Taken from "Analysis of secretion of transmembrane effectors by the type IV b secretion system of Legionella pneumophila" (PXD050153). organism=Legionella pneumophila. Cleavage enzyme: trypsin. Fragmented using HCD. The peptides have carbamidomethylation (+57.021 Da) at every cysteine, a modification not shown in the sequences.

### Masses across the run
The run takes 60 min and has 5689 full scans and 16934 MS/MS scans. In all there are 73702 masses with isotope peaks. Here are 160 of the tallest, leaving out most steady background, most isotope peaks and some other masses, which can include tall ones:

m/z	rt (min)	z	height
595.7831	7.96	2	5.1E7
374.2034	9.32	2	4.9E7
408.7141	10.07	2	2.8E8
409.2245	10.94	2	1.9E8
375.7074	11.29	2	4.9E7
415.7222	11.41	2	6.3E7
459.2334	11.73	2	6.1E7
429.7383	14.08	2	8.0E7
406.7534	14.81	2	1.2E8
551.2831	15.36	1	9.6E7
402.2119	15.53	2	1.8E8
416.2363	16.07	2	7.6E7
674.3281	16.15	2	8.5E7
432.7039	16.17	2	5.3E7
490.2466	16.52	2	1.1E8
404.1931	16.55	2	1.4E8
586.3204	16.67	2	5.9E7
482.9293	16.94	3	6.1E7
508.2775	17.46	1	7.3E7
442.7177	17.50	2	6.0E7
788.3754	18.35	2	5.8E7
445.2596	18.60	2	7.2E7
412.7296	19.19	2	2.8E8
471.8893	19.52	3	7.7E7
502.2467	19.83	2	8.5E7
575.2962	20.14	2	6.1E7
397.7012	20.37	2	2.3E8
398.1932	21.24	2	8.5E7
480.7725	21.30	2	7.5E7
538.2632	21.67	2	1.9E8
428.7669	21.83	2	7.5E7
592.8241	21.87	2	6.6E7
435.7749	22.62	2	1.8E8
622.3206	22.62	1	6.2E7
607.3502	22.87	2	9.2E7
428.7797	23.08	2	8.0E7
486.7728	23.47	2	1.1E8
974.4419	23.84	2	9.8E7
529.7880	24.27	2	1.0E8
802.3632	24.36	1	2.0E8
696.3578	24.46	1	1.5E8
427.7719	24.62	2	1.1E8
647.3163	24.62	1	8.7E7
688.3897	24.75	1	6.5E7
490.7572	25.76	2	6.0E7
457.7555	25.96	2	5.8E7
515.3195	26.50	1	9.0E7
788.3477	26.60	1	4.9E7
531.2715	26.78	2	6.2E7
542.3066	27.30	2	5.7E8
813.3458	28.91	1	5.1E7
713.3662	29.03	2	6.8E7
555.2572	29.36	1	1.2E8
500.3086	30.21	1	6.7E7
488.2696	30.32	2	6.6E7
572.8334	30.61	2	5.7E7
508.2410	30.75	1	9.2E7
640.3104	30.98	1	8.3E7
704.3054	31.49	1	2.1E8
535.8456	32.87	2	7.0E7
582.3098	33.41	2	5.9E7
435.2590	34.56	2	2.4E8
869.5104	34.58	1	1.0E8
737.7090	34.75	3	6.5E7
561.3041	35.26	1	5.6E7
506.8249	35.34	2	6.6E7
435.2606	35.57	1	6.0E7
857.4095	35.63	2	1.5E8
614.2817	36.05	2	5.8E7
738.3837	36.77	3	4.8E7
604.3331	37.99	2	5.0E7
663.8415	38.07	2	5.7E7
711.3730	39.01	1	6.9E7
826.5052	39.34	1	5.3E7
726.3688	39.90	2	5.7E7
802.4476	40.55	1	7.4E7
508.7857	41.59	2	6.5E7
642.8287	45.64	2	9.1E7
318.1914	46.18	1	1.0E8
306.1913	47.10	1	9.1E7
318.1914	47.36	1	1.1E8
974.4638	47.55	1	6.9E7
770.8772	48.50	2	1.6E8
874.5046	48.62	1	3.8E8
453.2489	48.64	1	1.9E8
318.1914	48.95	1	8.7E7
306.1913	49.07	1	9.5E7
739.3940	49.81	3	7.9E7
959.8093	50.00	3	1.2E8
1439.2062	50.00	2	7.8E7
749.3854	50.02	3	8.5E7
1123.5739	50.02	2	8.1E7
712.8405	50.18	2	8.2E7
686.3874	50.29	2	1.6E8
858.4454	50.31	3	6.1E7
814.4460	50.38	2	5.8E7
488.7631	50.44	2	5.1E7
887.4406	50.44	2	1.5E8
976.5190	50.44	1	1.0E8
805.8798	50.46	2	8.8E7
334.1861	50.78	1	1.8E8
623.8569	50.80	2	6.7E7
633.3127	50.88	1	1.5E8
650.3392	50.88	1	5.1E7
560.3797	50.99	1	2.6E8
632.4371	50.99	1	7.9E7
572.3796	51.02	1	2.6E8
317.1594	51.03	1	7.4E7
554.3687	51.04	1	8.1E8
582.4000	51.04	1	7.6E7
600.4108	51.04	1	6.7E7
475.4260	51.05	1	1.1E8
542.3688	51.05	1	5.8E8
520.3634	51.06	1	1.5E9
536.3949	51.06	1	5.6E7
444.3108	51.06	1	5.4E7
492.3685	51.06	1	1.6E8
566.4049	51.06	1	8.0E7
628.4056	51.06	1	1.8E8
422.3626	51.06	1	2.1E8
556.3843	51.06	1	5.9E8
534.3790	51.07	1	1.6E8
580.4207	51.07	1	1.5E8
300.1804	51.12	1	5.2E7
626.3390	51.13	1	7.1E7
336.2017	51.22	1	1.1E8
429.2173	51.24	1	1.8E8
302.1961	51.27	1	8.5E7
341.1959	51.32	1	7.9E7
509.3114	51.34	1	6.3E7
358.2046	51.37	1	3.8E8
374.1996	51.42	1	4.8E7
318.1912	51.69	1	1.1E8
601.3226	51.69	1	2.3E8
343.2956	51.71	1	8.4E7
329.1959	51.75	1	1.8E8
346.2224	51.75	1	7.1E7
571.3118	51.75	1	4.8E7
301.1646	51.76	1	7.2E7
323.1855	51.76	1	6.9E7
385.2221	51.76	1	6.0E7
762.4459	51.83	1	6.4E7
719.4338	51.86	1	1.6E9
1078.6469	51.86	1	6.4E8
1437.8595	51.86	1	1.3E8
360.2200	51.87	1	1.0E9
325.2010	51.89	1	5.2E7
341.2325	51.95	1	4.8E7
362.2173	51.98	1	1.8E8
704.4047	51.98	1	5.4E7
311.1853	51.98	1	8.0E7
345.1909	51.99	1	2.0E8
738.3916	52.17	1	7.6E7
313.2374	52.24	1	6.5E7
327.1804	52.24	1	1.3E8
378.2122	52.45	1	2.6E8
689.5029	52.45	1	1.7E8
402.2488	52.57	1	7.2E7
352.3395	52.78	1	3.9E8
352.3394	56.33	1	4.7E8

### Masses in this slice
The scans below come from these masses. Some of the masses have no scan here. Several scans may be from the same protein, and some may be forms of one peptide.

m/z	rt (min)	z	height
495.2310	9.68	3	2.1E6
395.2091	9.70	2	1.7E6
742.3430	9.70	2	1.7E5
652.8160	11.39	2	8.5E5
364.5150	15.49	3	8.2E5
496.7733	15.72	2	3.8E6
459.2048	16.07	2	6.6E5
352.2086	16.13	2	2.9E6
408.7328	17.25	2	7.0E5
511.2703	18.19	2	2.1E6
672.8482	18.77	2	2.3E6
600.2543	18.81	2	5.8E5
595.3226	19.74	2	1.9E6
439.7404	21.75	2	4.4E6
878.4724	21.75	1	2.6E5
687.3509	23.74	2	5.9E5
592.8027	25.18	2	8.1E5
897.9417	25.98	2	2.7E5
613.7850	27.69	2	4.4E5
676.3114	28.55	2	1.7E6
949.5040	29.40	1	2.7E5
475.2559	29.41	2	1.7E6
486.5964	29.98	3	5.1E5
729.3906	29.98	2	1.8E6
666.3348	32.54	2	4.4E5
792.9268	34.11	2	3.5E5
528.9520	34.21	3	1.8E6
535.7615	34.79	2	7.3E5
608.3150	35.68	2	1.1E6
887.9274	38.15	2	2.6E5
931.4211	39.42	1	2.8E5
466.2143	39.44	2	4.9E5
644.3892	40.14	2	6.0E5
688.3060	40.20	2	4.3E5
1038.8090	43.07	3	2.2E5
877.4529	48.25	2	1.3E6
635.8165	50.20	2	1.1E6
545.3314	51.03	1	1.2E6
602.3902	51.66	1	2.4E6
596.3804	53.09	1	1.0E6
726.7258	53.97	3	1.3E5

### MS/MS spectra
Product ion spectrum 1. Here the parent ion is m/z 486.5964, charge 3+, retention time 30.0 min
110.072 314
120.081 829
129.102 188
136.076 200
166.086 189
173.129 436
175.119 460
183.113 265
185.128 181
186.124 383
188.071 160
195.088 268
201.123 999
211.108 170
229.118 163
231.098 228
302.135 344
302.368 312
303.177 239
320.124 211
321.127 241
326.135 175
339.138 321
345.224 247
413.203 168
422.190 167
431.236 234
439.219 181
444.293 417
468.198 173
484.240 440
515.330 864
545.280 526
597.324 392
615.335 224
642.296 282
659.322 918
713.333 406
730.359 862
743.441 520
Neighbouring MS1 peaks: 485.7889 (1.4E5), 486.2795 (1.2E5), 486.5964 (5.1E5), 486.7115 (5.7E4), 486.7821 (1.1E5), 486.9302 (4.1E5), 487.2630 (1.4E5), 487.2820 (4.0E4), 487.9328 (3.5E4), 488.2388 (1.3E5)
Match: LSITEALANNQQR 0.99
From: Alpha-2-macroglobulin (JBJ86_02540, A0AAN5T038)
Identified fragments: {"201.123": "b2", "659.322": "y5", "730.359": "y6", "545.280": "y4", "175.119": "y1", "173.129": "a2", "713.333": "y6-NH3", "597.324": "b6-H2O", "302.135": "TEA internal", "642.296": "y5-NH3", "183.113": "b2-H2O", "303.177": "y2", "431.236": "y3", "231.098": "TE internal", "615.335": "b6", "185.128": "AL internal"}

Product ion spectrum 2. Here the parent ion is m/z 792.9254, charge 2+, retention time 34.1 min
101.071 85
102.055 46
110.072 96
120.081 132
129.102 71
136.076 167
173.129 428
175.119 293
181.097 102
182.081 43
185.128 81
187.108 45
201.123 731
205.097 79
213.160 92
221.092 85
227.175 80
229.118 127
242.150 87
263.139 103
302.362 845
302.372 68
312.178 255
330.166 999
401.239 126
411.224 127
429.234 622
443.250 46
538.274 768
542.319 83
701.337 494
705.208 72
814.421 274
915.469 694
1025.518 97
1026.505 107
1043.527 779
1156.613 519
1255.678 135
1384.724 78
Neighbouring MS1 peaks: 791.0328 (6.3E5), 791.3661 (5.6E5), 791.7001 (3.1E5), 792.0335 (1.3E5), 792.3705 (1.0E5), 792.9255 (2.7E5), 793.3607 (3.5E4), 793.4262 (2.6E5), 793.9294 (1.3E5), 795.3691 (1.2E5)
Match: SLEVIQTLYPEHR 0.99
From: Alpha-2-macroglobulin (JBJ86_02540, A0AAN5T038)
Identified fragments: {"330.166": "b3", "1043.527": "y8", "538.274": "y4", "201.123": "b2", "915.469": "y7", "429.234": "b4", "1156.613": "y9", "701.337": "y5", "173.129": "a2", "175.119": "y1", "814.421": "y6", "312.178": "y2", "136.076": "Imm-Y", "1255.678": "y10", "411.224": "b4-H2O", "229.118": "EV internal", "401.239": "a4", "1026.505": "y8-NH3", "1025.518": "y8-H2O", "110.072": "Imm-H", "213.160": "VI internal", "242.150": "IQ internal", "101.071": "Imm-Q", "542.319": "b5", "1384.724": "y11", "102.055": "Imm-E"}

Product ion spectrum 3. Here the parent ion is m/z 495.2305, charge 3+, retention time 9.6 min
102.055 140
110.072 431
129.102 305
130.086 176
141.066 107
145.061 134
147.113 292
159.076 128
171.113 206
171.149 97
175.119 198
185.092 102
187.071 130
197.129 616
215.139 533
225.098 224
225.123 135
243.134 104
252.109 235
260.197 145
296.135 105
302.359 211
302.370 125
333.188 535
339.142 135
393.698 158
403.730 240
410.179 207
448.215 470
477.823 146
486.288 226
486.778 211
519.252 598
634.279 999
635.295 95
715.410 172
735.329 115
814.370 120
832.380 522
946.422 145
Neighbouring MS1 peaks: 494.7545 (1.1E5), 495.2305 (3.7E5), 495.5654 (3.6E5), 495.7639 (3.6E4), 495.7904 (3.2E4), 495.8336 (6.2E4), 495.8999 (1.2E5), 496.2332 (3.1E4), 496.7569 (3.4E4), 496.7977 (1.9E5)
Match: ELASHNPTDADSAR 0.99
From: Alpha-2-macroglobulin (JBJ86_02540, A0AAN5T038)
Identified fragments: {"634.279": "y6", "519.252": "y5", "333.188": "y3", "215.139": "a2", "832.380": "y8", "448.215": "y4", "110.072": "Imm-H", "252.109": "HN internal", "225.098": "SH internal", "410.179": "ASHN internal", "175.119": "y1", "946.422": "y9", "102.055": "a1", "339.142": "SHN internal", "225.123": "b2-H2O", "187.071": "DA internal", "159.076": "AS internal", "814.370": "y8-H2O", "735.329": "y7", "141.066": "AS-H2O internal", "296.135": "ASH internal", "243.134": "b2"}

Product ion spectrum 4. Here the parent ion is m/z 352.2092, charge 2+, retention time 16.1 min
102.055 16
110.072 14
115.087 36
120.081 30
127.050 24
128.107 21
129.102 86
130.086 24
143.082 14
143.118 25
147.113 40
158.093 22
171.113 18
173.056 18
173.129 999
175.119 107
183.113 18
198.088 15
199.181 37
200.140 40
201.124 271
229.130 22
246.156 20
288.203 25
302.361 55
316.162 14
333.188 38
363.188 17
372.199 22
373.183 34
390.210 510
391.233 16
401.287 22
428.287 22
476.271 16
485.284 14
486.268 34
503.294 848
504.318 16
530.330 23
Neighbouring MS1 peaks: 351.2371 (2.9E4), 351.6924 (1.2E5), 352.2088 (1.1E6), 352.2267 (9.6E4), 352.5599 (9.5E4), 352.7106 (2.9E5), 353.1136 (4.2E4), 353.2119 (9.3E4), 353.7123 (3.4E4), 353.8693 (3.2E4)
Match: SLLGSAR 0.99
From: Alpha-2-macroglobulin (JBJ86_02540, A0AAN5T038)
Identified fragments: {"173.129": "a2", "503.294": "y5", "390.210": "y4", "201.124": "b2", "175.119": "y1", "333.188": "y3", "486.268": "y5-NH3", "373.183": "y4-NH3", "143.118": "LG-CO internal", "158.093": "y1-NH3", "372.199": "y4-H2O", "229.130": "y2-NH3", "246.156": "y2", "183.113": "b2-H2O", "171.113": "LG internal", "485.284": "y5-H2O", "316.162": "y3-NH3"}

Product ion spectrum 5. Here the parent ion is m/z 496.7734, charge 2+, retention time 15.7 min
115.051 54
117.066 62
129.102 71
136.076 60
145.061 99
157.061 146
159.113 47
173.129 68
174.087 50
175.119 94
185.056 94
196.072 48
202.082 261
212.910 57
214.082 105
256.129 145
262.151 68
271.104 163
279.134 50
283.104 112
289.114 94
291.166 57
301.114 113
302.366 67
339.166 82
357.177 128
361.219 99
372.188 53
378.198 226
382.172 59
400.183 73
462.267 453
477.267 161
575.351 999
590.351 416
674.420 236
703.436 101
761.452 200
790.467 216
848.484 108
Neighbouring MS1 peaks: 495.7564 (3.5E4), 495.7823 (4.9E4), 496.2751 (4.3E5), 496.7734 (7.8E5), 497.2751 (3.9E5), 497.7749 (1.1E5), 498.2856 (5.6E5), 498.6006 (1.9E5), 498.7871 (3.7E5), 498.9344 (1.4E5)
Match: GSSSVITVSR 0.99
From: Alpha-2-macroglobulin (JBJ86_02540, A0AAN5T038)
Identified fragments: {"575.351": "y5", "462.267": "y4", "674.420": "y6", "761.452": "y7", "301.114": "b4-H2O", "848.484": "y8", "214.082": "b3-H2O", "145.061": "b2", "361.219": "y3", "175.119": "y1", "400.183": "b5-H2O", "262.151": "y2", "117.066": "a2"}

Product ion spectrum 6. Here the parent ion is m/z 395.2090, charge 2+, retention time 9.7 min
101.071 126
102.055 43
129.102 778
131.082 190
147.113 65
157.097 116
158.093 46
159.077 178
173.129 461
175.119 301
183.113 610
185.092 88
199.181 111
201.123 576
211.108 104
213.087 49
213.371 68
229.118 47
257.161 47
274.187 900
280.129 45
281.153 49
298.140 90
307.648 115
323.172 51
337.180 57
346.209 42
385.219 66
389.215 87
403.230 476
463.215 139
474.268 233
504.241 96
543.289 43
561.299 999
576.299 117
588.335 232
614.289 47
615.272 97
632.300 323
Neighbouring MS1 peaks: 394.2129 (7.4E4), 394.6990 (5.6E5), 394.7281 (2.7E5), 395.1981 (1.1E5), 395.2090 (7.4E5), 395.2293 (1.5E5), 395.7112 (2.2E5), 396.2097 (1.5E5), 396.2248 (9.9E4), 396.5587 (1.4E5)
Match: EVSAEVR 0.99
From: Alpha-2-macroglobulin (JBJ86_02540, A0AAN5T038)
Identified fragments: {"561.299": "y5", "274.187": "y2", "201.123": "a2", "403.230": "y3", "175.119": "y1", "474.268": "y4", "131.082": "SA-CO internal", "159.077": "SA internal", "211.108": "b2-H2O", "298.140": "b3-H2O", "385.219": "y3-H2O", "281.153": "y5(2+)", "257.161": "y2-NH3", "229.118": "b2", "158.093": "y1-NH3", "102.055": "a1", "543.289": "y5-H2O"}

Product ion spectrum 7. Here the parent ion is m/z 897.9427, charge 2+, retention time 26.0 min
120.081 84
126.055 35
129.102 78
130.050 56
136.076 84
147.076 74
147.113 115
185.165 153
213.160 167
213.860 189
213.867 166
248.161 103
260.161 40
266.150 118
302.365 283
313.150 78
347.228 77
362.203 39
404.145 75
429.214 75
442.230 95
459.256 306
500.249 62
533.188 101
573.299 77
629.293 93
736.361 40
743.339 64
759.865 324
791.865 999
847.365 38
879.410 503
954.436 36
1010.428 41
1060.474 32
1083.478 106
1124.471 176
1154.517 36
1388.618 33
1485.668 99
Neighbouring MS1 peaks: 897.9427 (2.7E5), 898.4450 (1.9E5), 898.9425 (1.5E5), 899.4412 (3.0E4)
Match: IVPPAYAEAM[+15.9949]YNPNTK 0.99
From: Alpha-2-macroglobulin (JBJ86_02540, A0AAN5T038)
Identified fragments: {"791.865": "y14(2+)", "759.865": "y14-CH4SO(2+)", "459.256": "y4", "213.160": "b2", "185.165": "a2", "266.150": "PPA internal", "147.113": "y1", "1083.478": "y9", "248.161": "y2", "1485.668": "y13", "442.230": "y4-NH3", "629.293": "PPAYAE internal", "136.076": "Imm-Y", "129.102": "y1-H2O", "313.150": "PNT internal", "573.299": "y5", "429.214": "PPAY internal", "743.339": "y13(2+)", "500.249": "PPAYA internal", "736.361": "y6", "362.203": "y3", "954.436": "y8", "1154.517": "y10", "1388.618": "y12"}

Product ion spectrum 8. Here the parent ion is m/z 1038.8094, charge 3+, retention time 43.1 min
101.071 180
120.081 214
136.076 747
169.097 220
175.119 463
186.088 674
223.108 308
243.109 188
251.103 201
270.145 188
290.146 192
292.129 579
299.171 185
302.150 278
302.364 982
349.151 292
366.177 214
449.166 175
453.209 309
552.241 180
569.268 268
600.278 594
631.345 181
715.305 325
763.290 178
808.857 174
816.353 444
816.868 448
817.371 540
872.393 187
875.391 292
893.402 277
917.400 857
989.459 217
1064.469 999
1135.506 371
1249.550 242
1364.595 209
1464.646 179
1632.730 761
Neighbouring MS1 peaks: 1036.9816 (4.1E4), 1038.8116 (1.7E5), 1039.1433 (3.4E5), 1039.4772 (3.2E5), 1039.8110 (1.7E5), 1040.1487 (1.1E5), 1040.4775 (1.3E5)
Match: SYSEANQLIGQYQPATNNAFTTDFYDR 0.99
From: Alpha-2-macroglobulin (JBJ86_02540, A0AAN5T038)
Identified fragments: {"1064.469": "y8", "917.400": "y7", "1632.730": "y14", "136.076": "Imm-Y", "186.088": "AN internal", "600.278": "y4", "292.129": "y4-NH3(2+)", "817.371": "y14(2+)+i", "175.119": "y1", "816.868": "y14(2+)", "816.353": "y6", "1135.506": "y9", "715.305": "y5", "453.209": "y3", "223.108": "a2", "875.391": "b8-H2O", "349.151": "y5-H2O(2+)", "893.402": "b8", "569.268": "PATNNA internal", "1249.550": "y10", "169.097": "PA internal", "989.459": "b9-NH3", "120.081": "Imm-F", "251.103": "b2", "290.146": "y2", "270.145": "PAT internal", "243.109": "NQ internal", "299.171": "IGQ internal", "101.071": "Imm-Q", "1464.646": "y12", "763.290": "b7-NH3", "449.166": "b4-H2O"}

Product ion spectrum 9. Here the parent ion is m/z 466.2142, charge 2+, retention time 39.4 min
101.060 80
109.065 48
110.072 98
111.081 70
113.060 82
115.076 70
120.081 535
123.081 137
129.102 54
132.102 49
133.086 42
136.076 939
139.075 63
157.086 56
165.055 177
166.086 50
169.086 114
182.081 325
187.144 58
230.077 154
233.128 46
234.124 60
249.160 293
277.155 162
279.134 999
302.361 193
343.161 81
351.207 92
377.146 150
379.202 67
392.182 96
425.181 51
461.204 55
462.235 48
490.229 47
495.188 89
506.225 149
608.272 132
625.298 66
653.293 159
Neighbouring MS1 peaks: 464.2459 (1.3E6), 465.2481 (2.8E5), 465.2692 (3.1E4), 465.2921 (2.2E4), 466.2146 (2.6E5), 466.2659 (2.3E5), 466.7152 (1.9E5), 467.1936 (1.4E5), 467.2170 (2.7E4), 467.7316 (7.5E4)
Match: YLDNFPY 0.95
From: Alpha-2-macroglobulin (JBJ86_02540, A0AAN5T038)
Identified fragments: {"279.134": "y2", "136.076": "Imm-Y", "120.081": "Imm-F", "182.081": "y1", "249.160": "a2", "277.155": "b2", "653.293": "b5", "230.077": "DN internal", "377.146": "DNF internal", "506.225": "b4", "392.182": "b3", "343.161": "LDN internal", "625.298": "a5", "490.229": "LDNF internal"}

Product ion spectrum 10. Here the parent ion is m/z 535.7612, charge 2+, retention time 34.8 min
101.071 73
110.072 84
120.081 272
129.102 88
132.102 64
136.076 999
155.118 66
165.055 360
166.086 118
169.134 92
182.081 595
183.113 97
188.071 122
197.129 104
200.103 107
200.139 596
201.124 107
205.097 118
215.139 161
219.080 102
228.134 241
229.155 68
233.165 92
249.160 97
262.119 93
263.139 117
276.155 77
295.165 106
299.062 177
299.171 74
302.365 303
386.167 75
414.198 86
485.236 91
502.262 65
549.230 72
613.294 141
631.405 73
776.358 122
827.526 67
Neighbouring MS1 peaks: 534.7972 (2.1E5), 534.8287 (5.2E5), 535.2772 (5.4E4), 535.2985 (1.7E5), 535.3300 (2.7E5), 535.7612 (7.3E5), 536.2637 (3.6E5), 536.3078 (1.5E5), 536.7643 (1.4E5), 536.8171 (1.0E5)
Match: NIADAQYLY 0.99
From: Alpha-2-macroglobulin (JBJ86_02540, A0AAN5T038)
Identified fragments: {"136.076": "Imm-Y", "200.139": "a2", "182.081": "y1", "228.134": "b2", "613.294": "b6", "776.358": "b7", "200.103": "AQ internal", "295.165": "y2", "485.236": "b5", "414.198": "b4", "386.167": "ADAQ internal", "299.171": "b3", "101.071": "Imm-Q"}

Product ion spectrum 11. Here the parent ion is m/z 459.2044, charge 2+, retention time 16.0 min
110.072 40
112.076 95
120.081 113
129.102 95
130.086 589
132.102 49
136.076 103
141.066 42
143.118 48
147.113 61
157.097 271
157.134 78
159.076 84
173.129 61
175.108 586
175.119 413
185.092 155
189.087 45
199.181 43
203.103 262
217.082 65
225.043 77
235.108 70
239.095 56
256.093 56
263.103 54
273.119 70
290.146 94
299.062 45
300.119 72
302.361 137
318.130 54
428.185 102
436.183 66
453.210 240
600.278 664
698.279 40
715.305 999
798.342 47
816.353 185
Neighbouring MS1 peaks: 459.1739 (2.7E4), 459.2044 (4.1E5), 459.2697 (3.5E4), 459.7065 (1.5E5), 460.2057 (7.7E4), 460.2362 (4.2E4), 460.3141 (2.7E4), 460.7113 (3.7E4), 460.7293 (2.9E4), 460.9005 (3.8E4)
Against scan 8, the neutral mass is about 2197.01 Da lighter. Shared peaks include that scan's y1, y2, y3, y4, y5 and y6.
Match: TTDFYDR 0.99
From: Alpha-2-macroglobulin (JBJ86_02540, A0AAN5T038)
Identified fragments: {"715.305": "y5", "600.278": "y4", "175.108": "a2", "175.119": "y1", "203.103": "b2", "453.210": "y3", "816.353": "y6", "185.092": "b2-H2O", "120.081": "Imm-F", "136.076": "Imm-Y", "290.146": "y2", "300.119": "b3-H2O", "235.108": "DF-CO internal", "273.119": "y2-NH3", "436.183": "y3-NH3", "217.082": "TD internal", "318.130": "b3", "263.103": "DF internal", "798.342": "y6-H2O", "189.087": "TD-CO internal", "698.279": "y5-NH3"}

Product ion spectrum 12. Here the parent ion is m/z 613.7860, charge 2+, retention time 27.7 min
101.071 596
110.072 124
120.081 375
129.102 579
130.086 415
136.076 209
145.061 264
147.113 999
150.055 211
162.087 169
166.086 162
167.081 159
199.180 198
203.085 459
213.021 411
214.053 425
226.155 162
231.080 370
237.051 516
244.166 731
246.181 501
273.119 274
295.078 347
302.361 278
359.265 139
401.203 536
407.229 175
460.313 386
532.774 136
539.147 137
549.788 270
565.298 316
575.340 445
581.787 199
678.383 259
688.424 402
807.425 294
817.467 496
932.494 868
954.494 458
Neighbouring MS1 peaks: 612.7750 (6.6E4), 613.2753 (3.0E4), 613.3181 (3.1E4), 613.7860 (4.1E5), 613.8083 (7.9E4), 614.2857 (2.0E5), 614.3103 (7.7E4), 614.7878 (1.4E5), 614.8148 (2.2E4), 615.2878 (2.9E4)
Match: M[+15.9949]M[+15.9949]DELDTLVK 0.99
From: Transcriptional regulator FleQ (fleQ, Q5ZX79)
Identified fragments: {"147.113": "y1", "932.494": "y8", "129.102": "y1-H2O", "246.181": "y2", "817.467": "y7", "575.340": "y5", "130.086": "y1-NH3", "688.424": "y6", "460.313": "y4", "231.080": "b2-CH4SO", "295.078": "b2", "581.787": "prec-CH4SO(2+)", "359.265": "y3", "539.147": "b4"}
Probable second peptide in the scan: SGQFELSAYPK (2+, m/z 613.81): b2 145.061, y2 244.166, b3 273.119, y3 407.229, y5 565.298, y6 678.383, y7 807.425, y8 954.494

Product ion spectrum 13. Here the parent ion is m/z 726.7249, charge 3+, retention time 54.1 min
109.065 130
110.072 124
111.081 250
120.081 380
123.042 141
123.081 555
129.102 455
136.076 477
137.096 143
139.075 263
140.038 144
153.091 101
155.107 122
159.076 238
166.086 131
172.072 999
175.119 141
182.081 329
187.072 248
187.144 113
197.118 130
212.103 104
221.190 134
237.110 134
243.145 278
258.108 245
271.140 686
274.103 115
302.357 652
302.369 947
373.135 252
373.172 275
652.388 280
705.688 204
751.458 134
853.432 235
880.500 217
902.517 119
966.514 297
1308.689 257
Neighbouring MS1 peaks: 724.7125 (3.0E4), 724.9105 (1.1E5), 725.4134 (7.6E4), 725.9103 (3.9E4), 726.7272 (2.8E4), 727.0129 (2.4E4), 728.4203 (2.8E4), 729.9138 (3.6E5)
Match: GNVIDSAVLGEEIEVHLQVR selected as M+1 0.90
From: Alpha-2-macroglobulin (JBJ86_02540, A0AAN5T038)
Identified fragments: {"172.072": "b2", "271.140": "b3", "652.388": "y5", "243.145": "a3", "373.172": "DSAV internal", "1308.689": "y11", "880.500": "y7", "175.119": "y1", "751.458": "y6", "110.072": "Imm-H", "274.103": "DSA internal"}

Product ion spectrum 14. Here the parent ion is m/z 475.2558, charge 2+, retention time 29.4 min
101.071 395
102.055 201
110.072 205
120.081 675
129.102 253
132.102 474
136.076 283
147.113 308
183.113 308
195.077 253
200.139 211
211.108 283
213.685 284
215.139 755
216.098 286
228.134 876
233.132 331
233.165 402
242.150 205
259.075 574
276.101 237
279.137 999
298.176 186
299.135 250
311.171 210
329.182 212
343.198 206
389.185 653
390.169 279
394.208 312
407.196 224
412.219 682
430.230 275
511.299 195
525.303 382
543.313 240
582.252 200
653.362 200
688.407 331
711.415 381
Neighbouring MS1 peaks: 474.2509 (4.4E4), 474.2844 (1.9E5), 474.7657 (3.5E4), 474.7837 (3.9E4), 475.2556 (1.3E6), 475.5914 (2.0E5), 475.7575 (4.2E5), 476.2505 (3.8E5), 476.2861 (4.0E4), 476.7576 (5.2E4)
Match: INTTIQM[+15.9949]L 0.99
From: Alpha-2-macroglobulin (JBJ86_02540, A0AAN5T038)
Identified fragments: {"279.137": "y2", "228.134": "b2", "215.139": "y2-CH4SO", "412.219": "b4-H2O", "389.185": "y3-H2O", "132.102": "y1", "101.071": "Imm-Q", "525.303": "b5-H2O", "211.108": "b2-NH3", "390.169": "y3-NH3", "430.230": "b4", "543.313": "b5", "407.196": "y3", "329.182": "b3", "200.139": "a2", "311.171": "b3-H2O", "343.198": "y3-CH4SO", "653.362": "b6-H2O"}

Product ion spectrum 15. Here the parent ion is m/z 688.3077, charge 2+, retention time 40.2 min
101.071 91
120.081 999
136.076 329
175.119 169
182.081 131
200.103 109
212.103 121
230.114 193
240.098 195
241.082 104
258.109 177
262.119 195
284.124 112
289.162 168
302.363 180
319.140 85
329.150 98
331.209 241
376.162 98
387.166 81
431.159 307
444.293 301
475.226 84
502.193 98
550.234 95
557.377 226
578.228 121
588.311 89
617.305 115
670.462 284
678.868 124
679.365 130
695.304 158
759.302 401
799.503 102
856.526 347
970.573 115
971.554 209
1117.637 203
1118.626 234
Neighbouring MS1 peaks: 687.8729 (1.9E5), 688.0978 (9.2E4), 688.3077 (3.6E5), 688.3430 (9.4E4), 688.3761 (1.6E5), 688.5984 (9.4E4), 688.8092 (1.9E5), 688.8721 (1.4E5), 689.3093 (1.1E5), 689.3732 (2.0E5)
Match: AQGFNVPGEM[+15.9949]FY 0.55
From: Alpha-2-macroglobulin (JBJ86_02540, A0AAN5T038), if the peptide is right
Identified fragments: {"120.081": "Imm-F", "759.302": "y6", "136.076": "Imm-Y", "431.159": "PGEM[+15.9949] internal", "240.098": "b3-NH3", "695.304": "y6-CH4SO", "182.081": "y1", "578.228": "PGEM[+15.9949]F internal", "617.305": "b6", "284.124": "PGE internal", "200.103": "b2", "329.150": "y2", "101.071": "Imm-Q", "319.140": "GFN internal", "387.166": "b4-NH3"}

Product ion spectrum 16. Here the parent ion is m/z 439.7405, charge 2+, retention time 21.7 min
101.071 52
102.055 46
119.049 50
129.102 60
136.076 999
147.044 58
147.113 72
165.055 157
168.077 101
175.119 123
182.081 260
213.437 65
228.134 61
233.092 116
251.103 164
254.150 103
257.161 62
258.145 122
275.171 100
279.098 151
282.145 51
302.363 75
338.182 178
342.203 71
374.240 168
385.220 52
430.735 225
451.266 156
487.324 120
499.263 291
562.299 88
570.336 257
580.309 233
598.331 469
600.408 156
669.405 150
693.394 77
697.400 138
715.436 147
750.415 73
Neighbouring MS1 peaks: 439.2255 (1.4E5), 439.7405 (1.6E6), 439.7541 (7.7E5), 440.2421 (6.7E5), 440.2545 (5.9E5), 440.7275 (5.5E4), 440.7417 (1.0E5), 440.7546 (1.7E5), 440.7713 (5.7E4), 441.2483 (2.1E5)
Match: QGIEIYR 0.99
From: Alpha-2-macroglobulin (JBJ86_02540, A0AAN5T038)
Identified fragments: {"136.076": "Imm-Y", "580.309": "y4", "430.735": "prec-H2O(2+)", "338.182": "y2", "451.266": "y3", "175.119": "y1", "168.077": "b2-H2O", "562.299": "y4-H2O", "693.394": "y5", "750.415": "y6", "101.071": "a1", "282.145": "b3-NH3", "102.055": "Imm-E"}

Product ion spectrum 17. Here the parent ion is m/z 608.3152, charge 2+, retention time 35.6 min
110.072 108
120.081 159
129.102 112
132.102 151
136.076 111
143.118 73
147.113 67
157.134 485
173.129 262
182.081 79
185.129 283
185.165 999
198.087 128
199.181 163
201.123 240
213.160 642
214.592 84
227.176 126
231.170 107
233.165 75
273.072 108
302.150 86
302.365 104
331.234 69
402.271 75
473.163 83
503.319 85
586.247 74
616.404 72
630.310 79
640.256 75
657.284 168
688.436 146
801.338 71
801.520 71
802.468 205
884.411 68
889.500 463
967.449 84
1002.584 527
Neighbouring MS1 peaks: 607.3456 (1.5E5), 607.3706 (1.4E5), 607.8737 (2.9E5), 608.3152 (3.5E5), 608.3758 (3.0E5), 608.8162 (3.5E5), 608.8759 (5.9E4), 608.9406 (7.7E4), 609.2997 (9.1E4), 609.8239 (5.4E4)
Match: AINNDEINTVL 0.99
From: Alpha-2-macroglobulin (JBJ86_02540, A0AAN5T038)
Identified fragments: {"213.160": "y2-H2O", "157.134": "a2", "185.129": "b2", "657.284": "b6", "132.102": "y1", "231.170": "y2", "967.449": "b9-H2O", "640.256": "b6-NH3", "884.411": "b8"}

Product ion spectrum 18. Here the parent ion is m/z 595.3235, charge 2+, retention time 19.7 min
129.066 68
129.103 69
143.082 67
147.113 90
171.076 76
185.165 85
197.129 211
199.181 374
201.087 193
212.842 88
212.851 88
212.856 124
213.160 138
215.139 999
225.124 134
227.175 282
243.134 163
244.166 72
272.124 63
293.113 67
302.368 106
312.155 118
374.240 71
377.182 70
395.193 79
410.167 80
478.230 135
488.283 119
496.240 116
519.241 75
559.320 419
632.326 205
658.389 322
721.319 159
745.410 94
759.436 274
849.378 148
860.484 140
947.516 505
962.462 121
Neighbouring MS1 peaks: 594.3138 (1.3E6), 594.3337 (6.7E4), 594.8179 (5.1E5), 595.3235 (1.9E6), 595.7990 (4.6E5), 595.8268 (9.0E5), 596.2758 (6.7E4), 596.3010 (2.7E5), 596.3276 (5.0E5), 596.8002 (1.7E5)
Match: EISTTVANNIK 0.99
From: Alpha-2-macroglobulin (JBJ86_02540, A0AAN5T038)
Identified fragments: {"215.139": "a2", "947.516": "y9", "559.320": "y5", "658.389": "y6", "759.436": "y7", "243.134": "b2", "860.484": "y8", "225.124": "b2-H2O", "488.283": "y4", "312.155": "b3-H2O", "147.113": "y1", "374.240": "y3", "129.103": "y1-H2O"}

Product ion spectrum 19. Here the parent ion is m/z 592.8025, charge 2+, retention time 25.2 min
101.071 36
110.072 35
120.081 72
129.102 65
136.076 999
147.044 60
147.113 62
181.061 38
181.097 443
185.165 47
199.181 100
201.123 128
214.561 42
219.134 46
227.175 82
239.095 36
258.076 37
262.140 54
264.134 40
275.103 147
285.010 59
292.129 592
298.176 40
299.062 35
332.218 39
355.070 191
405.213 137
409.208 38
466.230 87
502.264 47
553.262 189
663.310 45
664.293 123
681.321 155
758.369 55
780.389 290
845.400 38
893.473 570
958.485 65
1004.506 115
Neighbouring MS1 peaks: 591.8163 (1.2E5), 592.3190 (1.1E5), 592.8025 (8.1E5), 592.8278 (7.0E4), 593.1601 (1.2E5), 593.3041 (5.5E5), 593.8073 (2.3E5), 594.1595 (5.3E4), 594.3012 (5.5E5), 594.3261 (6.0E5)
Match: YQLVQSGFDK 0.99
From: Alpha-2-macroglobulin (JBJ86_02540, A0AAN5T038)
Identified fragments: {"136.076": "Imm-Y", "292.129": "b2", "893.473": "y8", "780.389": "y7", "553.262": "y5", "681.321": "y6", "275.103": "b2-NH3", "405.213": "b3", "664.293": "y6-NH3", "1004.506": "y9-NH3", "466.230": "y4", "120.081": "Imm-F", "129.102": "y1-H2O", "147.113": "y1", "262.140": "y2", "502.264": "y9-H2O(2+)", "663.310": "y6-H2O", "264.134": "a2", "409.208": "y3", "101.071": "Imm-Q"}

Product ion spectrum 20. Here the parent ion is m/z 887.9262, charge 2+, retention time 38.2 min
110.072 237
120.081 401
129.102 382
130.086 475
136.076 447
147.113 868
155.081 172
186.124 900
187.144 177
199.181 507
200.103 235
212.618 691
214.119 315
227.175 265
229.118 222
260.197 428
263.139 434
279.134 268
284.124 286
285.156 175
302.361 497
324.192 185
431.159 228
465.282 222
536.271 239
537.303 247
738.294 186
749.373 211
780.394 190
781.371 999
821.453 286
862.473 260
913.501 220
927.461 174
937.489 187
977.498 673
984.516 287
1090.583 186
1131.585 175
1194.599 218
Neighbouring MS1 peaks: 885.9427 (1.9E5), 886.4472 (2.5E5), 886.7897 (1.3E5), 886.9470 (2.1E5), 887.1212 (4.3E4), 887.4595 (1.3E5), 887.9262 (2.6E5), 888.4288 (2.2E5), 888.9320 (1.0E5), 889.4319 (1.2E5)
Match: NVPGEM[+15.9949]FYNGINYLK 0.99
From: Alpha-2-macroglobulin (JBJ86_02540, A0AAN5T038)
Identified fragments: {"781.371": "y13(2+)", "186.124": "a2", "147.113": "y1", "130.086": "y1-NH3", "136.076": "Imm-Y", "260.197": "y2", "120.081": "Imm-F", "129.102": "y1-H2O", "214.119": "b2", "984.516": "y8", "284.124": "PGE internal", "821.453": "y7", "537.303": "y4", "431.159": "PGEM[+15.9949] internal", "749.373": "y13-CH4SO(2+)", "285.156": "NGI internal", "1131.585": "y9", "155.081": "PG internal"}

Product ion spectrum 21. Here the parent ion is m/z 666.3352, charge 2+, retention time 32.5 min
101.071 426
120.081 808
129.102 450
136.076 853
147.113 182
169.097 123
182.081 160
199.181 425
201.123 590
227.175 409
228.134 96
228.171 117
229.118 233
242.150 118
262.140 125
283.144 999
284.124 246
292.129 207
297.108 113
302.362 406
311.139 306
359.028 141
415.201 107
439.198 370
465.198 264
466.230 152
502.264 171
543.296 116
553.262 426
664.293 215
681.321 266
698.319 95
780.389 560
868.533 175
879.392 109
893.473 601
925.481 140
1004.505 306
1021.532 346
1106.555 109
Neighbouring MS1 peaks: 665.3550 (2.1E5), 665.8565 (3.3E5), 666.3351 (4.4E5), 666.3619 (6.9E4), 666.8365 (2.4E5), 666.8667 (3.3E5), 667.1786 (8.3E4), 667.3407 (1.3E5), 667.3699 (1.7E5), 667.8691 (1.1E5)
Compared with scan 19, the neutral mass is about 147.07 Da heavier. Shared peaks include that scan's y1, y2, y4, y5, y6, y7 and y8. Moved by the same mass: that scan's b2 to 439.198 (b3 here).
Match: FYQLVQSGFDK 0.99
From: Alpha-2-macroglobulin (JBJ86_02540, A0AAN5T038)
Identified fragments: {"283.144": "a2", "136.076": "Imm-Y", "120.081": "Imm-F", "893.473": "y8", "780.389": "y7", "129.102": "y1-H2O", "101.071": "Imm-Q", "553.262": "y5", "439.198": "b3", "1021.532": "y9", "311.139": "b2", "1004.505": "y9-NH3", "681.321": "y6", "664.293": "y6-NH3", "292.129": "YQ internal", "147.113": "y1", "502.264": "y9-H2O(2+)", "466.230": "y4", "262.140": "y2", "242.150": "QL internal", "228.134": "VQ internal"}

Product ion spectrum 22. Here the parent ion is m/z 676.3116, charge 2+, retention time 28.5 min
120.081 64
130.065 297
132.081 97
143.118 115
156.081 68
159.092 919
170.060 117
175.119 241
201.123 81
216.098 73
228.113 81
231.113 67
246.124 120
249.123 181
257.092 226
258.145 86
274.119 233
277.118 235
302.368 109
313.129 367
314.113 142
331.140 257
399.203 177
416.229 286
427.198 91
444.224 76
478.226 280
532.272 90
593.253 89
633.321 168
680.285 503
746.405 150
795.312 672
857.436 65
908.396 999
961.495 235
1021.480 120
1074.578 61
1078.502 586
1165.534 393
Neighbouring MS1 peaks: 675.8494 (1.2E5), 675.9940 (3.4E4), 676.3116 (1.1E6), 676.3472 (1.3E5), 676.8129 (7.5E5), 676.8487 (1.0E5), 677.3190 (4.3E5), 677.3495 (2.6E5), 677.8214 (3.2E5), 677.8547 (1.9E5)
Match: WSGILDSDSTDR 0.99
From: Alpha-2-macroglobulin (JBJ86_02540, A0AAN5T038)
Identified fragments: {"908.396": "y8", "159.092": "Imm-W", "795.312": "y7", "1078.502": "y10", "680.285": "y6", "1165.534": "y11", "313.129": "b3-H2O", "416.229": "a4", "478.226": "y4", "331.140": "b3", "175.119": "y1", "274.119": "b2", "1021.480": "y9", "246.124": "a2", "593.253": "y5", "258.145": "SGI internal", "444.224": "b4"}

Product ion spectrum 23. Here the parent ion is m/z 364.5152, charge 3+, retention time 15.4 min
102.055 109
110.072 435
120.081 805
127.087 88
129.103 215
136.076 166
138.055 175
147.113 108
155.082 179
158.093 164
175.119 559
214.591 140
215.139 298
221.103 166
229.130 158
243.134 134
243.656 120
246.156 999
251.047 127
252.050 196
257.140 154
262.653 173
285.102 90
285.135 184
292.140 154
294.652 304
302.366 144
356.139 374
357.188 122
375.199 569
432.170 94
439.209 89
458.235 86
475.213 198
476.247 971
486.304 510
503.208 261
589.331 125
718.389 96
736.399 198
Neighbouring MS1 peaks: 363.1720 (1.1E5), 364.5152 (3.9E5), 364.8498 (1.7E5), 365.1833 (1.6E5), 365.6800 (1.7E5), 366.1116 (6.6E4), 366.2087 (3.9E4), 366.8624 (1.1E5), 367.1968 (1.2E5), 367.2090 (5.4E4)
Match: AM[+15.9949]HFLTEAR 0.99
From: Alpha-2-macroglobulin (JBJ86_02540, A0AAN5T038)
Identified fragments: {"246.156": "y2", "476.247": "y4", "120.081": "Imm-F", "375.199": "y3", "175.119": "y1", "110.072": "Imm-H", "356.139": "b3", "215.139": "LT internal", "503.208": "b4", "475.213": "a4", "736.399": "y6", "285.135": "HF internal", "155.082": "b2-CH4SO", "158.093": "y1-NH3", "229.130": "y2-NH3", "257.140": "HF-CO internal", "292.140": "b3-CH4SO", "589.331": "y5", "357.188": "y3-H2O", "102.055": "Imm-E", "718.389": "y6-H2O", "432.170": "M[+15.9949]HF internal", "285.102": "M[+15.9949]H internal", "439.209": "b4-CH4SO", "458.235": "y4-H2O"}

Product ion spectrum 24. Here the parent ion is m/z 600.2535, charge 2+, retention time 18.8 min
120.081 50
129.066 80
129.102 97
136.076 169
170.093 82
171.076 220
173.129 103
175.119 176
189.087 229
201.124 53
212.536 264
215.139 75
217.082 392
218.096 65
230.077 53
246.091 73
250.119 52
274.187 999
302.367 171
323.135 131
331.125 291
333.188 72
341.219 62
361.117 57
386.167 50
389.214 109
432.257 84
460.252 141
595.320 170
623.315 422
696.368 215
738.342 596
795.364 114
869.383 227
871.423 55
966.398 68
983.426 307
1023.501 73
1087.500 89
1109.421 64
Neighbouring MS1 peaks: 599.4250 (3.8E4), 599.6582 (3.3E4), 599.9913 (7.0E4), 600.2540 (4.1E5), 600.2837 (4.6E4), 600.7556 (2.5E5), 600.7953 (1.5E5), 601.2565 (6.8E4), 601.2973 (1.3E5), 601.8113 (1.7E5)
Match: TDNMDYADVR 0.99
From: Alpha-2-macroglobulin (JBJ86_02540, A0AAN5T038)
Identified fragments: {"274.187": "y2", "738.342": "y6", "623.315": "y5", "217.082": "b2", "983.426": "y8", "331.125": "b3", "189.087": "a2", "869.383": "y7", "175.119": "y1", "136.076": "Imm-Y", "460.252": "y4", "389.214": "y3", "246.091": "NM internal", "966.398": "y8-NH3", "218.096": "NM-CO internal", "361.117": "DNM internal", "230.077": "DN internal"}

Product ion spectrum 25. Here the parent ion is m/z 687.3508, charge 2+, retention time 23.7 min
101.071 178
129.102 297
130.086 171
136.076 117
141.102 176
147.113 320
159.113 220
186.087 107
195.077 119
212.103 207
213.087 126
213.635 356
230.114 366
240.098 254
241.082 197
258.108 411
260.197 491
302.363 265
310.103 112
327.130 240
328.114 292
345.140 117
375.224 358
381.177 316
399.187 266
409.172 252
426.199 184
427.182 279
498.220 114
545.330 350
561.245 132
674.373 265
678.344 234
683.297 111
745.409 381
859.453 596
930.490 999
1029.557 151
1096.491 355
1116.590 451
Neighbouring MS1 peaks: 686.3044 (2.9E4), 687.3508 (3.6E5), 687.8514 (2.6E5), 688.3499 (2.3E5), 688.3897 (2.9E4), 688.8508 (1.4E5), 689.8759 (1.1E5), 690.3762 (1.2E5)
Match: QESVANAEGIDLK 0.99
From: Transcriptional regulator FleQ (fleQ, Q5ZX79)
Identified fragments: {"930.490": "y9", "859.453": "y8", "260.197": "y2", "1116.590": "y11", "258.108": "b2", "745.409": "y7", "230.114": "a2", "375.224": "y3", "1096.491": "b11-H2O", "545.330": "y5", "147.113": "y1", "129.102": "y1-H2O", "328.114": "b3-NH3", "427.182": "b4-NH3", "674.373": "y6", "240.098": "b2-H2O", "327.130": "b3-H2O", "678.344": "prec-H2O(2+)", "241.082": "b2-NH3", "426.199": "b4-H2O", "101.071": "a1", "130.086": "y1-NH3", "1029.557": "y10", "345.140": "b3", "498.220": "b5-NH3", "683.297": "b7-NH3", "186.087": "AN internal"}

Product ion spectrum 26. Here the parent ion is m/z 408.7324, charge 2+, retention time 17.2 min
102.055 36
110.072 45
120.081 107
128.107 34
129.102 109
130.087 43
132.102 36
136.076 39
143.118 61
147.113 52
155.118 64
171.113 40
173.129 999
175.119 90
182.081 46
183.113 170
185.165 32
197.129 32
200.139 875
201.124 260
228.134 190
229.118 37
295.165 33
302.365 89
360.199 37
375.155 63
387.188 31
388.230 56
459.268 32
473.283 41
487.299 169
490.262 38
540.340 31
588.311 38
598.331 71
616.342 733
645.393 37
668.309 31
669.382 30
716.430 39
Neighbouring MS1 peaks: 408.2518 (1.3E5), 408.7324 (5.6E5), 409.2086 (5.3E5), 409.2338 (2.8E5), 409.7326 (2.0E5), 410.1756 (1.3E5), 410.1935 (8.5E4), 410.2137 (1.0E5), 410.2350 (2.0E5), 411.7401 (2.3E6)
Match: SIEVNVR 0.75
From: Transcriptional regulator FleQ (fleQ, Q5ZX79), if the peptide is right
Identified fragments: {"173.129": "a2", "616.342": "y5", "201.124": "b2", "183.113": "b2-H2O", "487.299": "y4", "175.119": "y1", "598.331": "y5-H2O", "388.230": "y3", "229.118": "EV internal", "102.055": "Imm-E"}

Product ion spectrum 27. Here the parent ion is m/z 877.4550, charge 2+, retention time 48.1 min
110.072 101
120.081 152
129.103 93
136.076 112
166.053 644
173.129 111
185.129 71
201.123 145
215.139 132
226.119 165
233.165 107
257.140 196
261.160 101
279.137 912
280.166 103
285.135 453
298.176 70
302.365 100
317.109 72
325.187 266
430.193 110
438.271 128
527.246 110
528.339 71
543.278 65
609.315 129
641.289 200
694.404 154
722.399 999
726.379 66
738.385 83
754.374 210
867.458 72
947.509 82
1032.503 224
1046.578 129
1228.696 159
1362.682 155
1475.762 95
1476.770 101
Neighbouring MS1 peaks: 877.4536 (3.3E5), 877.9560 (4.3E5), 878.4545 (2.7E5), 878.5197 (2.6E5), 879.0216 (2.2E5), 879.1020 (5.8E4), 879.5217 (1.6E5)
Match: HFPNLLPQVSDNILM[+15.9949] 0.99
From: Alpha-2-macroglobulin (JBJ86_02540, A0AAN5T038)
Identified fragments: {"722.399": "b6", "279.137": "y2", "166.053": "y1", "285.135": "b2", "325.187": "PNL internal", "1032.503": "y9", "641.289": "PQVSDN internal", "257.140": "a2", "226.119": "PQ internal", "1362.682": "b12", "694.404": "a6", "120.081": "Imm-F", "215.139": "y2-CH4SO", "1046.578": "b9", "609.315": "b5", "438.271": "PNLL internal", "430.193": "QVSD internal", "527.246": "PQVSD internal", "110.072": "Imm-H", "1476.770": "b13+i", "1475.762": "b13", "738.385": "b13(2+)", "947.509": "b8", "317.109": "SDN internal"}

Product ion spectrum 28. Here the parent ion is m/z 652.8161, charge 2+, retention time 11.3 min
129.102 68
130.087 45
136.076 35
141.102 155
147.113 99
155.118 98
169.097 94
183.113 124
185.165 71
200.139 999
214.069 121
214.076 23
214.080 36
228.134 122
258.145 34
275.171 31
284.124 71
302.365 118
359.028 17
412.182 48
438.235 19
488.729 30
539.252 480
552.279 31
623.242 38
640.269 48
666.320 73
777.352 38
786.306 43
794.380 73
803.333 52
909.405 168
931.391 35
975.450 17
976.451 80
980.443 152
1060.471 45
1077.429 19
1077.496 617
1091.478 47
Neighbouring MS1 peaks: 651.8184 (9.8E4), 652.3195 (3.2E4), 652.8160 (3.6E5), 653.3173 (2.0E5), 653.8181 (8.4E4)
Match: NIPADQNNYQK 0.99
From: Alpha-2-macroglobulin (JBJ86_02540, A0AAN5T038)
Identified fragments: {"200.139": "a2", "1077.496": "y9", "539.252": "y9(2+)", "909.405": "y7", "141.102": "PA-CO internal", "980.443": "y8", "228.134": "b2", "147.113": "y1", "169.097": "PA internal", "666.320": "y5", "794.380": "y6", "284.124": "PAD internal", "129.102": "y1-H2O", "412.182": "PADQ internal", "640.269": "PADQNN internal", "1060.471": "y9-NH3", "130.087": "y1-NH3", "777.352": "y6-NH3", "136.076": "Imm-Y", "258.145": "y2-NH3", "552.279": "y4", "275.171": "y2", "438.235": "y3"}

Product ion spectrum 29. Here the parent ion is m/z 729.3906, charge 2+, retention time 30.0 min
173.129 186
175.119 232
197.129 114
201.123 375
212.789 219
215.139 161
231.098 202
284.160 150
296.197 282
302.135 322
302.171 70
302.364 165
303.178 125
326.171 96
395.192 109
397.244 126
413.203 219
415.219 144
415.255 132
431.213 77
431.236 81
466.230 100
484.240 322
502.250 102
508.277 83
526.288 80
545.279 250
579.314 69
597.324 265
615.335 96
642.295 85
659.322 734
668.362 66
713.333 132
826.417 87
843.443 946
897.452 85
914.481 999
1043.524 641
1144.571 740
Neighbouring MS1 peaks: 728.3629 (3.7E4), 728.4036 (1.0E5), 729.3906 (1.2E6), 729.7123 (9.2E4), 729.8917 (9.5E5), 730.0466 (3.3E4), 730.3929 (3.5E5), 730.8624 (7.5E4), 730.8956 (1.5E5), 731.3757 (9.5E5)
Same neutral mass as scan 1, at another charge and at about the same time. Shared peaks include scan 1's b2, b6, y1, y2, y3, y4 and y5.
Match: LSITEALANNQQR 0.99
From: Alpha-2-macroglobulin (JBJ86_02540, A0AAN5T038)
Identified fragments: {"914.481": "y8", "843.443": "y7", "1144.571": "y10", "659.322": "y5", "1043.524": "y9", "201.123": "b2", "302.135": "TEA internal", "296.197": "b3-H2O", "597.324": "b6-H2O", "545.279": "y4", "175.119": "y1", "231.098": "TE internal", "173.129": "a2", "215.139": "IT internal", "284.160": "SIT-H2O internal", "415.219": "ITEA internal", "415.255": "b4", "713.333": "y6-NH3", "397.244": "b4-H2O", "303.178": "y2", "197.129": "IT-H2O internal", "615.335": "b6", "826.417": "y7-NH3", "897.452": "y8-NH3", "642.295": "y5-NH3", "431.236": "y3", "526.288": "b5-H2O", "431.213": "SITE internal", "302.171": "SIT internal"}

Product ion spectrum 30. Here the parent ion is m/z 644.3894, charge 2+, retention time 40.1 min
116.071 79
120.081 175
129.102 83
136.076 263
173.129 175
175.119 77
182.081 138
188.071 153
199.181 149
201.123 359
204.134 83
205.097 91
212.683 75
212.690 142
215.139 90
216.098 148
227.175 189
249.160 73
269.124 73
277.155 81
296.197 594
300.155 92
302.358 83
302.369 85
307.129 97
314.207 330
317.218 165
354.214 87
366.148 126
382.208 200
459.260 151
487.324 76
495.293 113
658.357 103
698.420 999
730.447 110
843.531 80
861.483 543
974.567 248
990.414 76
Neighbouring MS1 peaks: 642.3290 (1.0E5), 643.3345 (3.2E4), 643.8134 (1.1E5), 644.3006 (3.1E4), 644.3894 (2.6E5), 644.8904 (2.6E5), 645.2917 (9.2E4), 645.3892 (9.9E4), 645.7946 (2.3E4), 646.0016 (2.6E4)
Match: LSILYPNGIIGK 0.99
From: Transcriptional regulator FleQ (fleQ, Q5ZX79)
Identified fragments: {"698.420": "y7", "296.197": "b3-H2O", "861.483": "y8", "201.123": "b2", "314.207": "b3", "136.076": "Imm-Y", "974.567": "y9", "382.208": "PNGI internal", "227.175": "IL internal", "173.129": "a2", "317.218": "y3", "199.181": "IL-CO internal", "495.293": "PNGII internal", "129.102": "y1-H2O", "204.134": "y2", "277.155": "LY internal", "487.324": "y5", "249.160": "LY-CO internal", "269.124": "PNG internal"}

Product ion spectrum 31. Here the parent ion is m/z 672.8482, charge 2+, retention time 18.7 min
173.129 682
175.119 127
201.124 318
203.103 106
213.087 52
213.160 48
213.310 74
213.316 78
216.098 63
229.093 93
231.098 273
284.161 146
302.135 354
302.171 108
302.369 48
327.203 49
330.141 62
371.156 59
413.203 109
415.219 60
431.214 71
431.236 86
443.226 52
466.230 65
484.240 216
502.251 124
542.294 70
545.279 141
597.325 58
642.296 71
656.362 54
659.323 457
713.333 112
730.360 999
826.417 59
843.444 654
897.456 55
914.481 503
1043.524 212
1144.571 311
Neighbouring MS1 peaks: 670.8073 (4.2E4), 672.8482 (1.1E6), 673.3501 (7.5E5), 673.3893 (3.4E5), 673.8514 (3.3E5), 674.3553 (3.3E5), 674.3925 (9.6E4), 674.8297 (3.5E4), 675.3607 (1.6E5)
Relative to scan 29, this peptide measures about 113.08 Da lighter. The peaks in common include that scan's y1, y3, y4, y5, y7, y8, y9 and y10. Shifted by that mass: that scan's b4 to 302.171 (b3 here), b6 to 502.251 (b5 here).
Match: SITEALANNQQR 0.99
From: Alpha-2-macroglobulin (JBJ86_02540, A0AAN5T038)
Identified fragments: {"730.360": "y6", "173.129": "a2", "843.444": "y7", "914.481": "y8", "659.323": "y5", "302.135": "TEA internal", "201.124": "b2", "1144.571": "y10", "231.098": "TE internal", "484.240": "b5-H2O", "1043.524": "y9", "284.161": "b3-H2O", "545.279": "y4", "175.119": "y1", "502.251": "b5", "713.333": "y6-NH3", "413.203": "b4-H2O", "302.171": "b3", "203.103": "TE-CO internal", "229.093": "NN internal", "431.236": "y3", "431.214": "b4", "642.296": "y5-NH3", "415.219": "ITEA internal", "826.417": "y7-NH3", "597.325": "b6-H2O", "897.456": "y8-NH3", "213.087": "TE-H2O internal"}

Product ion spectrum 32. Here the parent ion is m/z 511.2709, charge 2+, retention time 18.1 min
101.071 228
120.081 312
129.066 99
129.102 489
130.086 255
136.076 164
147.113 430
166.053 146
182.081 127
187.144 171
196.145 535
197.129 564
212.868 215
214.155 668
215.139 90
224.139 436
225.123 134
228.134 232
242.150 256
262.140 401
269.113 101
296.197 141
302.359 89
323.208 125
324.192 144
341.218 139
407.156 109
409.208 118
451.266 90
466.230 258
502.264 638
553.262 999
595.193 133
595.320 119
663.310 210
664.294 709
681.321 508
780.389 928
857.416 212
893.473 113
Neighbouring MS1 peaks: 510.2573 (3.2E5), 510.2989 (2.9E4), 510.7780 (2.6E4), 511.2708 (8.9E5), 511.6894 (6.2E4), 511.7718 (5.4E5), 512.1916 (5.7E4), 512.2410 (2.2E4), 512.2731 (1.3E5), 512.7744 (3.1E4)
Against scan 19, this peptide measures about 163.06 Da lighter. The peaks in common include scan 19's y1, y2, y3, y4, y5, y6, y7 and y8. Moved by the same mass: scan 19's b3 to 242.150 (b2 here).
Match: QLVQSGFDK 0.99
From: Alpha-2-macroglobulin (JBJ86_02540, A0AAN5T038)
Identified fragments: {"553.262": "y5", "780.389": "y7", "664.294": "y6-NH3", "214.155": "a2", "502.264": "prec-H2O(2+)", "681.321": "y6", "129.102": "y1-H2O", "224.139": "b2-H2O", "147.113": "y1", "262.140": "y2", "120.081": "Imm-F", "466.230": "y4", "242.150": "b2", "130.086": "y1-NH3", "228.134": "VQ internal", "101.071": "a1", "857.416": "b8-H2O", "663.310": "y6-H2O", "324.192": "b3-NH3", "341.218": "b3", "225.123": "b2-NH3", "323.208": "b3-H2O", "595.320": "b6-H2O", "409.208": "y3", "893.473": "y8", "407.156": "SGFD internal", "451.266": "b4-H2O"}

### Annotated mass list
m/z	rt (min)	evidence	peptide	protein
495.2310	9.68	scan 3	ELASHNPTDADSAR	Alpha-2-macroglobulin (A0AAN5T038)
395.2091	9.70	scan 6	EVSAEVR	Alpha-2-macroglobulin (A0AAN5T038)
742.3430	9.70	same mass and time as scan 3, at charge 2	ELASHNPTDADSAR	Alpha-2-macroglobulin (A0AAN5T038)
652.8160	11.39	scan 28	NIPADQNNYQK	Alpha-2-macroglobulin (A0AAN5T038)
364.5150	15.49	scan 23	AM[+15.9949]HFLTEAR	Alpha-2-macroglobulin (A0AAN5T038)
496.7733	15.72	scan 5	GSSSVITVSR	Alpha-2-macroglobulin (A0AAN5T038)
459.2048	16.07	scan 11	TTDFYDR	Alpha-2-macroglobulin (A0AAN5T038)
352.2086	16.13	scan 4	SLLGSAR	Alpha-2-macroglobulin (A0AAN5T038)
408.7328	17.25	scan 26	SIEVNVR (uncertain)	fleQ, if the peptide is right
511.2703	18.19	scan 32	QLVQSGFDK	Alpha-2-macroglobulin (A0AAN5T038)
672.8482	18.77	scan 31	SITEALANNQQR	Alpha-2-macroglobulin (A0AAN5T038)
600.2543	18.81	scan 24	TDNMDYADVR	Alpha-2-macroglobulin (A0AAN5T038)
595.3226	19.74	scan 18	EISTTVANNIK	Alpha-2-macroglobulin (A0AAN5T038)
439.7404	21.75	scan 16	QGIEIYR	Alpha-2-macroglobulin (A0AAN5T038)
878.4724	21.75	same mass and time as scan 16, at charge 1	QGIEIYR	Alpha-2-macroglobulin (A0AAN5T038)
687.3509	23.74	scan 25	QESVANAEGIDLK	fleQ
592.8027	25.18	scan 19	YQLVQSGFDK	Alpha-2-macroglobulin (A0AAN5T038)
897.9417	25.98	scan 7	IVPPAYAEAM[+15.9949]YNPNTK	Alpha-2-macroglobulin (A0AAN5T038)
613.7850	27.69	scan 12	M[+15.9949]M[+15.9949]DELDTLVK	fleQ
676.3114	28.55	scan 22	WSGILDSDSTDR	Alpha-2-macroglobulin (A0AAN5T038)
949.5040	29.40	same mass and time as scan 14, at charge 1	INTTIQM[+15.9949]L	Alpha-2-macroglobulin (A0AAN5T038)
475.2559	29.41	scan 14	INTTIQM[+15.9949]L	Alpha-2-macroglobulin (A0AAN5T038)
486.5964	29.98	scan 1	LSITEALANNQQR	Alpha-2-macroglobulin (A0AAN5T038)
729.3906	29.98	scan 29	LSITEALANNQQR	Alpha-2-macroglobulin (A0AAN5T038)
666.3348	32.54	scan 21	FYQLVQSGFDK	Alpha-2-macroglobulin (A0AAN5T038)
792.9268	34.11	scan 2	SLEVIQTLYPEHR	Alpha-2-macroglobulin (A0AAN5T038)
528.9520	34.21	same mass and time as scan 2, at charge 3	SLEVIQTLYPEHR	Alpha-2-macroglobulin (A0AAN5T038)
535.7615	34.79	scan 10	NIADAQYLY	Alpha-2-macroglobulin (A0AAN5T038)
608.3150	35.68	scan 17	AINNDEINTVL	Alpha-2-macroglobulin (A0AAN5T038)
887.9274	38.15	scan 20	NVPGEM[+15.9949]FYNGINYLK	Alpha-2-macroglobulin (A0AAN5T038)
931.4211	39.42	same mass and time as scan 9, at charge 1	YLDNFPY	Alpha-2-macroglobulin (A0AAN5T038)
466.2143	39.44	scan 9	YLDNFPY	Alpha-2-macroglobulin (A0AAN5T038)
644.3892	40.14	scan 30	LSILYPNGIIGK	fleQ
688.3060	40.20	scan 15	AQGFNVPGEM[+15.9949]FY (uncertain)	Alpha-2-macroglobulin (A0AAN5T038), if the peptide is right
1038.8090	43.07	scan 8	SYSEANQLIGQYQPATNNAFTTDFYDR	Alpha-2-macroglobulin (A0AAN5T038)
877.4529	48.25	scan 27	HFPNLLPQVSDNILM[+15.9949]	Alpha-2-macroglobulin (A0AAN5T038)
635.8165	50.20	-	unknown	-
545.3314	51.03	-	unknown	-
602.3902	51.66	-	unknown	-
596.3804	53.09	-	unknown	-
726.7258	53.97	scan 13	GNVIDSAVLGEEIEVHLQVR selected as M+1	Alpha-2-macroglobulin (A0AAN5T038)

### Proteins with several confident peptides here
- Scans 1, 2, 3, 4, 5, 6, 7, 8, 9, 10, 11, 13, 14, 16, 17, 18, 19, 20, 21, 22, 23, 24, 27, 28, 29, 31 and 32: 26 peptides of Alpha-2-macroglobulin (JBJ86_02540, A0AAN5T038). These scans cover residues 1265-1276, 1306-1312, 1332-1342, 1388-1394, 1435-1447, 1467-1473, 1506-1513, 1542-1550, 1555-1583, 1636-1671, 1676-1690, 1695-1705, 1728-1751, 1772-1782, 1791-1797, 1804-1823, 1852-1861, 1891-1906 and 1909-1918 of its 1921 residues. Scan 15 may belong here too.
- Scans 12, 25 and 30: 3 peptides of Transcriptional regulator FleQ (fleQ, Q5ZX79). These scans cover residues 61-70, 363-374 and 406-418 of its 471 residues. Scan 26 may belong here too.